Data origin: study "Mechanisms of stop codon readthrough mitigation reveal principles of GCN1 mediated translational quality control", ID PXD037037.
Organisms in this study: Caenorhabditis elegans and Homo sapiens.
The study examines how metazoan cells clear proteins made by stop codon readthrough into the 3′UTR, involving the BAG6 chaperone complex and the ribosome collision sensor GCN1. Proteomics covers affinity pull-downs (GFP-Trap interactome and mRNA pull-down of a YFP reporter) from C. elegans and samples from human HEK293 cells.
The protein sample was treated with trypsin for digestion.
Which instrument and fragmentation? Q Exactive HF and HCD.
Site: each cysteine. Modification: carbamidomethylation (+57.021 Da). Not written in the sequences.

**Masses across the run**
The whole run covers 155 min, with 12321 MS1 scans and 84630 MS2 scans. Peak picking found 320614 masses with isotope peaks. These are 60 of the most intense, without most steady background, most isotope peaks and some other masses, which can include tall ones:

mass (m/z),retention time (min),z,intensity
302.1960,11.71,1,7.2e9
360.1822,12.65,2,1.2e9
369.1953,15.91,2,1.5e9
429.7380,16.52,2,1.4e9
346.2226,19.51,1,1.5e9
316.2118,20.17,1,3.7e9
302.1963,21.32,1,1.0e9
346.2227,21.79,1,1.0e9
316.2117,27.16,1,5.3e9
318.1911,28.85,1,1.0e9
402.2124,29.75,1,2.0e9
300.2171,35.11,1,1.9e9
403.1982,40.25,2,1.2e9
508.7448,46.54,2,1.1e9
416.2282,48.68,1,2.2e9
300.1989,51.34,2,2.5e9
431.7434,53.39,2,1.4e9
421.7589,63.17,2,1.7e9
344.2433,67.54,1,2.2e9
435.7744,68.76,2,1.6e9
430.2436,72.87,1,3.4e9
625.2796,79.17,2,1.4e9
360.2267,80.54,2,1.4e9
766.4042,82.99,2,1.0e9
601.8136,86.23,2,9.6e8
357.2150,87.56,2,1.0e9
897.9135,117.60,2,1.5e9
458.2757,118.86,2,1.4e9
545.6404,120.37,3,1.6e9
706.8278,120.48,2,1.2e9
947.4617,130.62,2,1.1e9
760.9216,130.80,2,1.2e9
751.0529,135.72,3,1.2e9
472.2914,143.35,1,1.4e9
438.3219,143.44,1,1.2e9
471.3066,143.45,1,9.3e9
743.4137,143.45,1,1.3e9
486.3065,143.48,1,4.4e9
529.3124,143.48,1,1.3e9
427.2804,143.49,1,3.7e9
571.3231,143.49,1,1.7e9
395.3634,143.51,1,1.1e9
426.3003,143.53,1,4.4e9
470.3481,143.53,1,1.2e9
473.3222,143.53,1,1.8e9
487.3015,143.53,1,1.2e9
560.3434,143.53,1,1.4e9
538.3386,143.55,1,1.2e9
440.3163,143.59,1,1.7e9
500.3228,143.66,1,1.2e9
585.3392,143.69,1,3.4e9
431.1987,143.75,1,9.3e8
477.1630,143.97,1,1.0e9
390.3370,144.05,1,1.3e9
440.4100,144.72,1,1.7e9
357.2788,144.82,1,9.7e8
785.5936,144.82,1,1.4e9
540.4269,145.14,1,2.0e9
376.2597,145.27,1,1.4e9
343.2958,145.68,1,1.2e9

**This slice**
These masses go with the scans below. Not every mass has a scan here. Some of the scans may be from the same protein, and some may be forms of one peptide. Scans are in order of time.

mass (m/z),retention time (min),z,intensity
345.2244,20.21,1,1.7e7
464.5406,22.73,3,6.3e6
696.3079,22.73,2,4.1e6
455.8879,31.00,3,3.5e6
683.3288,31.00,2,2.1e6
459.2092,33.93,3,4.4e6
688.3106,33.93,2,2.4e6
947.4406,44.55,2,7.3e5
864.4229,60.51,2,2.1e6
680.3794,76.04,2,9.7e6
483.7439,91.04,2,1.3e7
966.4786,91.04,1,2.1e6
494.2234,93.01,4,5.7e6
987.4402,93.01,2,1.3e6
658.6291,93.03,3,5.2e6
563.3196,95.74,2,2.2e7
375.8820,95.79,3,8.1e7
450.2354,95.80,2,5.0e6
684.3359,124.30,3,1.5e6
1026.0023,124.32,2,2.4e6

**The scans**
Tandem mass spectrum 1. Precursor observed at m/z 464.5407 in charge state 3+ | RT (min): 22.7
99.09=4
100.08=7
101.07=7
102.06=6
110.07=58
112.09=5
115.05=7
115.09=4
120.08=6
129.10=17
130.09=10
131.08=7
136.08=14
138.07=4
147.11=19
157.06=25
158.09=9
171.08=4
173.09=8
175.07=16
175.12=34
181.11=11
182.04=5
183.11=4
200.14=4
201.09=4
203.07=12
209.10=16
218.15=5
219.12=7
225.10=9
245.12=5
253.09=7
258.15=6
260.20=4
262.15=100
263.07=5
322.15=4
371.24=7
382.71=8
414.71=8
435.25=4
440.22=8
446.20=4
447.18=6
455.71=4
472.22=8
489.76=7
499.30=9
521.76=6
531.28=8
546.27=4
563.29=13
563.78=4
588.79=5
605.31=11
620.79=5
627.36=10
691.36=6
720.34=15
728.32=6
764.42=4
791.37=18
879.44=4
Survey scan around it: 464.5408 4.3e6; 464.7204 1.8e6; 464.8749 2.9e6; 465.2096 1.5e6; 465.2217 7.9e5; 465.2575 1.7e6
Rank 1: SDM(ox)VDHQQLM(ox)R
Confidence: 99%
Other contenders: -
Ion assignments: 101.07 (imm(Q)); 110.07 (imm(H)); 112.09 (imm(R-NH3)); 158.09 (y1-NH3); 175.07 (a2); 175.12 (y1); 203.07 (b2); 258.15 (y2-CH4SO); 322.15 (y2); 371.24 (y3-CH4SO); 382.71 (y6-CH4SO++); 414.71 (y6++); 440.22 (y7-CH4SO++); 472.22 (y7++); 489.76 (y8-CH4SO++); 499.30 (y4-CH4SO); 521.76 (y8++); 546.27 (y4-NH3); 627.36 (y5-CH4SO); 691.36 (y5); 879.44 (y7-CH4SO)

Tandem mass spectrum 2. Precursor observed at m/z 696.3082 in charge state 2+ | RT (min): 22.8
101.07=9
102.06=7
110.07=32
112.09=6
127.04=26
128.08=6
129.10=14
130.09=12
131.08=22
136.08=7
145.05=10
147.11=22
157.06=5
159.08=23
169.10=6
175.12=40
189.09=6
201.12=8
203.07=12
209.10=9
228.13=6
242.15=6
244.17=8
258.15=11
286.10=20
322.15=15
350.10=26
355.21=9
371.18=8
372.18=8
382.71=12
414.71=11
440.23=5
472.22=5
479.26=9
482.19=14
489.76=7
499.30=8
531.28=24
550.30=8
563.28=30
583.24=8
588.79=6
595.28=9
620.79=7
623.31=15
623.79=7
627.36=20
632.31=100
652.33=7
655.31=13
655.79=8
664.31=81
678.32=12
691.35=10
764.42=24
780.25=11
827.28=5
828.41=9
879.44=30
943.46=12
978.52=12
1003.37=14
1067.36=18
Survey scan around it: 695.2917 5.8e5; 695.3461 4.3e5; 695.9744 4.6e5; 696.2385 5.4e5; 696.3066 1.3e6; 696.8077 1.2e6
Same neutral mass as scan 1, in a different charge state and at about the same time. Recurring here: that scan's b2, y1, y2, y5, y6++ and y7++.
Rank 1: SDM(ox)VDHQQLM(ox)R
Confidence: 99%
Other contenders: -
Ion assignments: 101.07 (imm(Q)); 110.07 (imm(H)); 112.09 (imm(R-NH3)); 175.12 (y1); 203.07 (b2); 258.15 (y2-CH4SO); 286.10 (b3-CH4SO); 322.15 (y2); 350.10 (b3); 382.71 (y6-CH4SO++); 414.71 (y6++); 440.23 (y7-CH4SO++); 472.22 (y7++); 499.30 (y4-CH4SO); 563.28 (y9-CH4SO++); 595.28 (y9++); 627.36 (y5-CH4SO); 664.31 (prec-CH4SO++); 691.35 (y5); 764.42 (y6-CH4SO); 828.41 (y6); 879.44 (y7-CH4SO)

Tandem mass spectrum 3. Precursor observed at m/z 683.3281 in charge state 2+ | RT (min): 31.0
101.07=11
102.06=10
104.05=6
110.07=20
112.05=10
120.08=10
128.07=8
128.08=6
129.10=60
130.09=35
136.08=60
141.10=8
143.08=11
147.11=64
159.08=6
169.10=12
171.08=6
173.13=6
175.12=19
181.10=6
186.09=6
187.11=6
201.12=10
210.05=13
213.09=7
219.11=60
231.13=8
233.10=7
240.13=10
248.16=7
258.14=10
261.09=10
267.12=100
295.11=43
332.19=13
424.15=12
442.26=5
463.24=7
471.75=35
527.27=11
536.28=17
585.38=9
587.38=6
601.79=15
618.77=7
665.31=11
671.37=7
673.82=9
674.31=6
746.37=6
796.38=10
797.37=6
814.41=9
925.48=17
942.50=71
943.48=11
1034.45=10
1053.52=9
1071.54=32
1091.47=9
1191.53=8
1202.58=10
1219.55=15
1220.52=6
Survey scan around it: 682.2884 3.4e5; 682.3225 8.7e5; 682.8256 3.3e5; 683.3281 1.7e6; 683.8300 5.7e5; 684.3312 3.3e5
Rank 1: YMEPVREEGQK
Confidence: 99%
Other contenders: -
Ion assignments: 101.07 (imm(Q)); 102.06 (imm(E)); 104.05 (imm(M)); 129.10 (y1-H2O); 130.09 (y1-NH3); 136.08 (imm(Y)); 147.11 (y1); 186.09 (int. GQ); 233.10 (int. ME-CO); 258.14 (y2-NH3); 261.09 (int. ME); 267.12 (a2); 295.11 (b2); 332.19 (y3); 424.15 (b3); 463.24 (y8-NH3++); 471.75 (y8++); 527.27 (y9-H2O++); 536.28 (y9++); 601.79 (y10++); 674.31 (prec-H2O++); 746.37 (y6); 925.48 (y8-NH3); 942.50 (y8); 1034.45 (b8); 1053.52 (y9-H2O); 1071.54 (y9); 1091.47 (b9); 1202.58 (y10); 1219.55 (b10)

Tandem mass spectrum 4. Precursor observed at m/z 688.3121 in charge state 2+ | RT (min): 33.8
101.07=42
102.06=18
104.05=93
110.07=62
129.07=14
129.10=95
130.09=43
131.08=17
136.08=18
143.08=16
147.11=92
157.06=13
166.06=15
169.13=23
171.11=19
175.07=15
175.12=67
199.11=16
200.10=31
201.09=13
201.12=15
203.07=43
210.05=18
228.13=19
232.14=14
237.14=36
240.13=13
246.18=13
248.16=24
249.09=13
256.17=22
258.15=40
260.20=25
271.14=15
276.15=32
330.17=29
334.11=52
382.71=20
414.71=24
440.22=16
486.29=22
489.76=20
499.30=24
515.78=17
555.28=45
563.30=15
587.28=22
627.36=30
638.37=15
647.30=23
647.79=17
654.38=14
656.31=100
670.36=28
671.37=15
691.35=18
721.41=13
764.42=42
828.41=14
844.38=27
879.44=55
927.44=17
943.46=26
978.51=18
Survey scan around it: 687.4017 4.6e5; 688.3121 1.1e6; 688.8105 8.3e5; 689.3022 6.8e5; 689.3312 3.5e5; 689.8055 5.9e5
Relative to scan 1, the neutral mass is about 15.99 Da lighter. The peaks in common include that scan's b2, y1, y5 and y6++.
Rank 1: SDMVDHQQLM(ox)R
Confidence: 99%
Other contenders: -
Ion assignments: 101.07 (imm(Q)); 104.05 (imm(M)); 110.07 (imm(H)); 175.07 (a2); 175.12 (y1); 203.07 (b2); 334.11 (b3); 382.71 (y6-CH4SO++); 414.71 (y6++); 499.30 (y4-CH4SO); 555.28 (y9-CH4SO++); 563.30 (y4); 587.28 (y9++); 656.31 (prec-CH4SO++); 691.35 (y5); 764.42 (y6-CH4SO); 828.41 (y6); 879.44 (y7-CH4SO); 978.51 (y8-CH4SO)

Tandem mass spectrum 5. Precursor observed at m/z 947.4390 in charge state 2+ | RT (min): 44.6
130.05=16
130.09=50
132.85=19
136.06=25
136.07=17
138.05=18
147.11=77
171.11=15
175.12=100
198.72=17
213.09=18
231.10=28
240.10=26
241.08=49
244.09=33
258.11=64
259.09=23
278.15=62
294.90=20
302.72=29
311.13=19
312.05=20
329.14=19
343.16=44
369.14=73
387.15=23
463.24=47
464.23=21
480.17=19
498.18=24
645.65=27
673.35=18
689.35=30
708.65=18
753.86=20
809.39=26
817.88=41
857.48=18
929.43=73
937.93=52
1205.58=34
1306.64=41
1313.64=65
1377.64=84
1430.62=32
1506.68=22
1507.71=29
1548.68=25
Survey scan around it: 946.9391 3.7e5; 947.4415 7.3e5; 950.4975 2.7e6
Rank 1: EEQEATQTDRIEGQMK with an M+1 precursor
Confidence: 99%
Other contenders: -
Ion assignments: 130.09 (y1-NH3); 147.11 (y1); 231.10 (a2); 240.10 (int. EQ-H2O); 241.08 (b2-H2O); 258.11 (int. EQ); 259.09 (b2); 278.15 (y2); 329.14 (int. QEA); 369.14 (b3-H2O); 387.15 (b3); 463.24 (y4); 498.18 (b4-H2O); 689.35 (y12++); 753.86 (y13++); 809.39 (y14-NH3++); 817.88 (y14++); 937.93 (prec-H2O++); 1205.58 (y10); 1306.64 (y11); 1430.62 (b12)

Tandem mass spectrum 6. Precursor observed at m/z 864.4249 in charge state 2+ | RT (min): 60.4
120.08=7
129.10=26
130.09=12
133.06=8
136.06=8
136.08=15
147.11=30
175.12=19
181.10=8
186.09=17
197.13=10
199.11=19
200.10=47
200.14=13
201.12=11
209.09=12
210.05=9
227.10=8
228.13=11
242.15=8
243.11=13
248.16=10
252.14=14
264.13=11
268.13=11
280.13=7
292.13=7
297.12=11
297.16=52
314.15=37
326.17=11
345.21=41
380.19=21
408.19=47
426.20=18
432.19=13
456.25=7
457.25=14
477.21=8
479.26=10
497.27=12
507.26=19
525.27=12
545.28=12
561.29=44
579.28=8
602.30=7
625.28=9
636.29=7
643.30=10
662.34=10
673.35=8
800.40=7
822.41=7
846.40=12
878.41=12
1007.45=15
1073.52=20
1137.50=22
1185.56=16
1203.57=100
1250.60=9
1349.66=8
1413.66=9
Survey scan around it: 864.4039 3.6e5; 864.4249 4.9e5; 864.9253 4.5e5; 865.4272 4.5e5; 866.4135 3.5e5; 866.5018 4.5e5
Rank 1: EPAQVPVESETPETSK
Confidence: 99%
Other contenders: -
Ion assignments: 129.10 (y1-H2O); 130.09 (y1-NH3); 147.11 (y1); 199.11 (a2); 209.09 (b2-H2O); 227.10 (b2); 280.13 (b3-H2O); 297.16 (int. PAQ); 326.17 (int. PVE); 408.19 (b4-H2O); 426.20 (b4); 497.27 (a5); 507.26 (b5-H2O); 525.27 (b5); 561.29 (y5); 602.30 (y11++); 643.30 (int. PVESET); 662.34 (y6); 878.41 (y8); 1007.45 (y9); 1185.56 (y11-H2O); 1203.57 (y11); 1413.66 (y13-NH3)

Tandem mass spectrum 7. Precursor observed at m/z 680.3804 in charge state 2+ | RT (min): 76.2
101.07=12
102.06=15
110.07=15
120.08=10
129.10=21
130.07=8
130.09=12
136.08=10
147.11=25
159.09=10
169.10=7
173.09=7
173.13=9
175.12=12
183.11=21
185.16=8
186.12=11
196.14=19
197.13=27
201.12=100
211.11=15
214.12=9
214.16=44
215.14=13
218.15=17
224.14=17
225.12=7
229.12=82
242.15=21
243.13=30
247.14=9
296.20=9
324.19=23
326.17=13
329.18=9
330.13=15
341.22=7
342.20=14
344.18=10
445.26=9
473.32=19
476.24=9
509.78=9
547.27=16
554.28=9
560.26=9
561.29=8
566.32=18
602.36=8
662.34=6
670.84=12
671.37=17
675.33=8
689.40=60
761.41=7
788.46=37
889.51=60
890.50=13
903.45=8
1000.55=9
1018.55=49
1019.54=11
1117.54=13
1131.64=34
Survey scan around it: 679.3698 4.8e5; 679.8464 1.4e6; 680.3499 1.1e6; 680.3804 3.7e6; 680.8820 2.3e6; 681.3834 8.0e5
Rank 1: EVLETVSEGLRK
Confidence: 99%
Other contenders: -
Ion assignments: 102.06 (a1); 129.10 (y1-H2O); 130.09 (y1-NH3); 147.11 (y1); 201.12 (a2); 211.11 (b2-H2O); 215.14 (int. LE-CO); 225.12 (int. LE-H2O); 229.12 (b2); 243.13 (int. LE); 324.19 (b3-H2O); 326.17 (int. LET-H2O); 342.20 (b3); 344.18 (int. LET); 445.26 (y8++); 473.32 (y4); 509.78 (y9++); 554.28 (b5-H2O); 566.32 (y10++); 602.36 (y5); 671.37 (b6); 689.40 (y6); 788.46 (y7); 889.51 (y8); 1000.55 (y9-H2O); 1018.55 (y9); 1131.64 (y10)
Probably co-isolated: QLVDDLQAEEAK (2+), giving 218.15 (y2); 242.15 (b2); 341.22 (b3); 476.24 (y4); 547.27 (y5); 675.33 (y6); 903.45 (y8); 1117.54 (y10)

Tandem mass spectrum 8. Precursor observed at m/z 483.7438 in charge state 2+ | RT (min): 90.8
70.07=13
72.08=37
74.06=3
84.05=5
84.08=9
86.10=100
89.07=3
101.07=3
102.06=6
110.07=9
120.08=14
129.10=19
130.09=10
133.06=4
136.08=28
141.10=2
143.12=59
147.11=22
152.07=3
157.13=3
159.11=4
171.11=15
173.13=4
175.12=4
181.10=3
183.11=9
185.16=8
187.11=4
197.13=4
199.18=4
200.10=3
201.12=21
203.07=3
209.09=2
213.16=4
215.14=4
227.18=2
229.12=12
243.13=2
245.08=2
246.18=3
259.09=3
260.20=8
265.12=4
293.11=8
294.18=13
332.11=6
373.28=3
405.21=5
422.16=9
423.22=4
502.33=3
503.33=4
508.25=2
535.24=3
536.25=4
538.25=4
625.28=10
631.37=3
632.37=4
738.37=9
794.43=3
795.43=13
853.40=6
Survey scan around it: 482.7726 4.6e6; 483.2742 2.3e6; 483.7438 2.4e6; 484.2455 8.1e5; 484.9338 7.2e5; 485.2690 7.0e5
Rank 1: LDISDEFK
Confidence: 99%
Other contenders: -
Ion assignments: 84.05 (imm(E-H2O)); 84.08 (imm(K-NH3)); 86.10 (imm(L/I)); 102.06 (imm(E)); 120.08 (imm(F)); 129.10 (y1-H2O); 130.09 (y1-NH3); 147.11 (y1); 201.12 (a2); 229.12 (b2); 294.18 (y2); 332.11 (int. SDE); 405.21 (y3-H2O); 423.22 (y3); 538.25 (y4); 625.28 (y5); 738.37 (y6); 853.40 (y7)

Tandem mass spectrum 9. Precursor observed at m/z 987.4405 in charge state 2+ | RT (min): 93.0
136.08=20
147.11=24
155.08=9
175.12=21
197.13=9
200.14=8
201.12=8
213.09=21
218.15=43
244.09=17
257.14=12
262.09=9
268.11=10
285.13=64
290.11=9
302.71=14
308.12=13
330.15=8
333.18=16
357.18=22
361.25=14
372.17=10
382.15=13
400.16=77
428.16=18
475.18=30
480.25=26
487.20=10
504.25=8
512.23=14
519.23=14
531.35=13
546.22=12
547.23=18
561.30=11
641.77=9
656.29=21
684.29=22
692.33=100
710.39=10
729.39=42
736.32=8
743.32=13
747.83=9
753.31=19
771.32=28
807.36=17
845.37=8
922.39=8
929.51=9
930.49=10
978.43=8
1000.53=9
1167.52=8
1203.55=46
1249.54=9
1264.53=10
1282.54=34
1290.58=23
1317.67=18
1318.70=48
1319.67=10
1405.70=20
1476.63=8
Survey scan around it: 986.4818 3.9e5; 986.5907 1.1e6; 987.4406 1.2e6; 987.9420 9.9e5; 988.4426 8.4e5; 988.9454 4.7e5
Rank 1: FHDFHSPALDDPDFDAK
Confidence: 99%
Other contenders: -
Ion assignments: 147.11 (y1); 200.14 (y2-H2O); 201.12 (y2-NH3); 213.09 (int. DP); 218.15 (y2); 257.14 (a2); 285.13 (b2); 333.18 (y3); 372.17 (a3); 382.15 (b3-H2O); 400.16 (b3); 475.18 (int. DPDF); 480.25 (y4); 487.20 (int. DFHS); 512.23 (int. PALDD); 519.23 (a4); 546.22 (int. PDFDA); 547.23 (b4); 641.77 (b11++); 684.29 (b5); 692.33 (y6); 743.32 (a6); 747.83 (b13++); 753.31 (b6-H2O); 771.32 (b6); 807.36 (y7); 845.37 (y15++); 922.39 (y8); 978.43 (prec-H2O++); 1167.52 (b10); 1203.55 (y11); 1264.53 (b11-H2O); 1282.54 (b11); 1290.58 (y12); 1476.63 (b13-H2O)

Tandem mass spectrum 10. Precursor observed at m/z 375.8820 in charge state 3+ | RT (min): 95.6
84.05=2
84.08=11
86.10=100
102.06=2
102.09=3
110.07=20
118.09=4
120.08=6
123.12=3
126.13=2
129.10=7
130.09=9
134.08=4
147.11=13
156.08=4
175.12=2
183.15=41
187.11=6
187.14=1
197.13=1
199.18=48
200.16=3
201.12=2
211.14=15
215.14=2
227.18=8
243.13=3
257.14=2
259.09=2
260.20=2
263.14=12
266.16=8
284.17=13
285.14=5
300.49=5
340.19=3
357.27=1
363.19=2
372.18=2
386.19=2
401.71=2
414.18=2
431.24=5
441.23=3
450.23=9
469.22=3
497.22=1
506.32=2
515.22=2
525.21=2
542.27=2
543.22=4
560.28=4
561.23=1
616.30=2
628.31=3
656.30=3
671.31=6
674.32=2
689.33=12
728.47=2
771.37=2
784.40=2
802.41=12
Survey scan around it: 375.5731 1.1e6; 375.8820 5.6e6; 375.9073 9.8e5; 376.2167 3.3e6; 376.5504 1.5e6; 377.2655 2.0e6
Rank 1: LLPLEEFHK
Confidence: 99%
Other contenders: -
Ion assignments: 84.05 (imm(E-H2O)); 84.08 (imm(K-NH3)); 86.10 (imm(L/I)); 102.06 (imm(E)); 110.07 (imm(H)); 120.08 (imm(F)); 129.10 (y1-H2O); 130.09 (y1-NH3); 147.11 (y1); 183.15 (int. LP-CO); 199.18 (a2); 211.14 (int. LP); 215.14 (int. LE-CO); 227.18 (b2); 243.13 (int. LE); 257.14 (int. FH-CO); 259.09 (int. EE); 266.16 (y2-H2O); 284.17 (y2); 285.14 (int. FH); 300.49 (y7+++); 340.19 (int. PLE); 372.18 (int. LEE); 401.71 (y6++); 414.18 (int. EFH); 431.24 (y3); 441.23 (y7-H2O++); 450.23 (y7++); 542.27 (y4-H2O); 543.22 (int. EEFH); 560.28 (y4); 616.30 (int. PLEEF); 671.31 (y5-H2O); 689.33 (y5); 784.40 (y6-H2O); 802.41 (y6)

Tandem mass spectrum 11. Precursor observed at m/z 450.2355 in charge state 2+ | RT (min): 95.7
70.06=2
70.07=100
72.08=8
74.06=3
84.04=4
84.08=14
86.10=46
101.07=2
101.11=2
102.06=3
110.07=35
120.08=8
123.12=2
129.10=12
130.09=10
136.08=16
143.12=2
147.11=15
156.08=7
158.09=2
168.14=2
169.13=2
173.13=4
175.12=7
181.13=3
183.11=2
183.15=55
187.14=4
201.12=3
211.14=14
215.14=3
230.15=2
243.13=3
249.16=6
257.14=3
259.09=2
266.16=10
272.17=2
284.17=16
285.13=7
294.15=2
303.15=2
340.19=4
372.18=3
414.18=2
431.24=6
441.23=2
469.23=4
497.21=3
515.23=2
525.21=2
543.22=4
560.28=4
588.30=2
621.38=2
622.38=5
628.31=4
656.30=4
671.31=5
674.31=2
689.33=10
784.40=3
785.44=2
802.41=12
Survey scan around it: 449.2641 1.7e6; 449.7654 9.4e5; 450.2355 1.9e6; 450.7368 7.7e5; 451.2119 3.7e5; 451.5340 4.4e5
Compared with scan 10, the neutral mass is about 226.17 Da lighter. The two peak together, so the shorter may have broken off the longer in the ion source. Shared peaks include scan 10's y1, y2, y3, y4, y5 and y6.
Rank 1: PLEEFHK
Confidence: 99%
Other contenders: -
Ion assignments: 70.07 (imm(P)); 84.04 (imm(E-H2O)); 84.08 (imm(K-NH3)); 86.10 (imm(L/I)); 101.11 (imm(K)); 102.06 (imm(E)); 110.07 (imm(H)); 120.08 (imm(F)); 129.10 (y1-H2O); 130.09 (y1-NH3); 147.11 (y1); 183.15 (a2); 211.14 (b2); 215.14 (int. LE-CO); 243.13 (int. LE); 257.14 (int. FH-CO); 259.09 (int. EE); 266.16 (y2-H2O); 284.17 (y2); 285.13 (int. FH); 340.19 (b3); 372.18 (int. LEE); 414.18 (int. EFH); 431.24 (y3); 441.23 (prec-H2O++); 469.23 (b4); 543.22 (int. EEFH); 560.28 (y4); 671.31 (y5-H2O); 689.33 (y5); 784.40 (y6-H2O); 802.41 (y6)

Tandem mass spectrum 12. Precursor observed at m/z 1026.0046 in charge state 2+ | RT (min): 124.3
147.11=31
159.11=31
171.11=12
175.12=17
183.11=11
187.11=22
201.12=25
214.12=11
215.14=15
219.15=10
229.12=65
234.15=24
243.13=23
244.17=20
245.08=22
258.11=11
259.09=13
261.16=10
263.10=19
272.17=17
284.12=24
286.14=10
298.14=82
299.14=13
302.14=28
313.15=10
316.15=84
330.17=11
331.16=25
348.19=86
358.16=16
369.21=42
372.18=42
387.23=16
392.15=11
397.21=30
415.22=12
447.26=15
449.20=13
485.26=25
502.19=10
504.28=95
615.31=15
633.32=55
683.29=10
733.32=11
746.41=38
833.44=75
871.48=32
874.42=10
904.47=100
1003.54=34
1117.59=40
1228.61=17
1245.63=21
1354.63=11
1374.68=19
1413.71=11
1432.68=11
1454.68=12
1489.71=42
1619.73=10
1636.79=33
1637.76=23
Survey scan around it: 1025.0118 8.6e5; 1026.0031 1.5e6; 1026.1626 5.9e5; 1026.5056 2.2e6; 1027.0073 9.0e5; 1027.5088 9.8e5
Rank 1: IDSVFDEQNVASLEGVNSK
Confidence: 99%
Other contenders: -
Ion assignments: 147.11 (y1); 159.11 (int. SV-CO); 171.11 (int. VA); 187.11 (int. SV); 201.12 (a2); 214.12 (int. NV); 215.14 (int. LE-CO); 229.12 (b2); 234.15 (y2); 243.13 (int. LE); 245.08 (int. DE); 258.11 (int. EQ); 263.10 (int. FD); 284.12 (int. DSV-H2O); 286.14 (int. EGV); 298.14 (b3-H2O); 302.14 (int. DSV); 316.15 (b3); 330.17 (y3-H2O); 331.16 (y3-NH3); 348.19 (y3); 387.23 (a4); 392.15 (int. FDE); 397.21 (b4-H2O); 415.22 (b4); 447.26 (y4); 449.20 (int. DSVF); 504.28 (y5); 615.31 (y6-H2O); 633.32 (y6); 746.41 (y7); 833.44 (y8); 904.47 (y9); 1003.54 (y10); 1117.59 (y11); 1228.61 (y12-NH3); 1374.68 (y13); 1489.71 (y14); 1636.79 (y15)

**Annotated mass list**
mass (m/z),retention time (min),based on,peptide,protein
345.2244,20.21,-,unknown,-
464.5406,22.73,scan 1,SDM(ox)VDHQQLM(ox)R,Receptor-mediated endocytosis 1 isoform II (Q7KFZ3)
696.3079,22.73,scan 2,SDM(ox)VDHQQLM(ox)R,Receptor-mediated endocytosis 1 isoform II (Q7KFZ3)
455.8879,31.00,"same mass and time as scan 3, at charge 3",YMEPVREEGQK,Receptor-mediated endocytosis 1 isoform II (Q7KFZ3)
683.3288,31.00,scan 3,YMEPVREEGQK,Receptor-mediated endocytosis 1 isoform II (Q7KFZ3)
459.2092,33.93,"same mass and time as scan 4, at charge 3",SDMVDHQQLM(ox)R,Receptor-mediated endocytosis 1 isoform II (Q7KFZ3)
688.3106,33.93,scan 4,SDMVDHQQLM(ox)R,Receptor-mediated endocytosis 1 isoform II (Q7KFZ3)
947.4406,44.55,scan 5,EEQEATQTDRIEGQMK with an M+1 precursor,Receptor-mediated endocytosis 1 isoform II (Q7KFZ3)
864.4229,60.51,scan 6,EPAQVPVESETPETSK,Receptor-mediated endocytosis 1 isoform II (Q7KFZ3)
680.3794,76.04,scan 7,EVLETVSEGLRK,Receptor-mediated endocytosis 1 isoform II (Q7KFZ3)
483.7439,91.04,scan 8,LDISDEFK,Receptor-mediated endocytosis 1 isoform II (Q7KFZ3)
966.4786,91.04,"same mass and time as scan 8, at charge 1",LDISDEFK,Receptor-mediated endocytosis 1 isoform II (Q7KFZ3)
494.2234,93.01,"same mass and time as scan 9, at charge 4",FHDFHSPALDDPDFDAK,Receptor-mediated endocytosis 1 isoform II (Q7KFZ3)
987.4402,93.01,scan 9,FHDFHSPALDDPDFDAK,Receptor-mediated endocytosis 1 isoform II (Q7KFZ3)
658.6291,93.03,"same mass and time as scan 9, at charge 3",FHDFHSPALDDPDFDAK,Receptor-mediated endocytosis 1 isoform II (Q7KFZ3)
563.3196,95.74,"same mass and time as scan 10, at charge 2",LLPLEEFHK,Receptor-mediated endocytosis 1 isoform II (Q7KFZ3)
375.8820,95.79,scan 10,LLPLEEFHK,Receptor-mediated endocytosis 1 isoform II (Q7KFZ3)
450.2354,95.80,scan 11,PLEEFHK,Receptor-mediated endocytosis 1 isoform II (Q7KFZ3)
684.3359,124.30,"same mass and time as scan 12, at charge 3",IDSVFDEQNVASLEGVNSK,Receptor-mediated endocytosis 1 isoform II (Q7KFZ3)
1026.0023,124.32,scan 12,IDSVFDEQNVASLEGVNSK,Receptor-mediated endocytosis 1 isoform II (Q7KFZ3)

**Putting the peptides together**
- Scans 1, 2, 3, 4, 5, 6, 7, 8, 9, 10, 11 and 12: 10 peptides of Receptor-mediated endocytosis 1 isoform II (Q7KFZ3). These scans cover residues 77-92, 94-112, 155-170, 264-274, 296-307, 313-338, 474-481 and 501-511 of its 835 residues.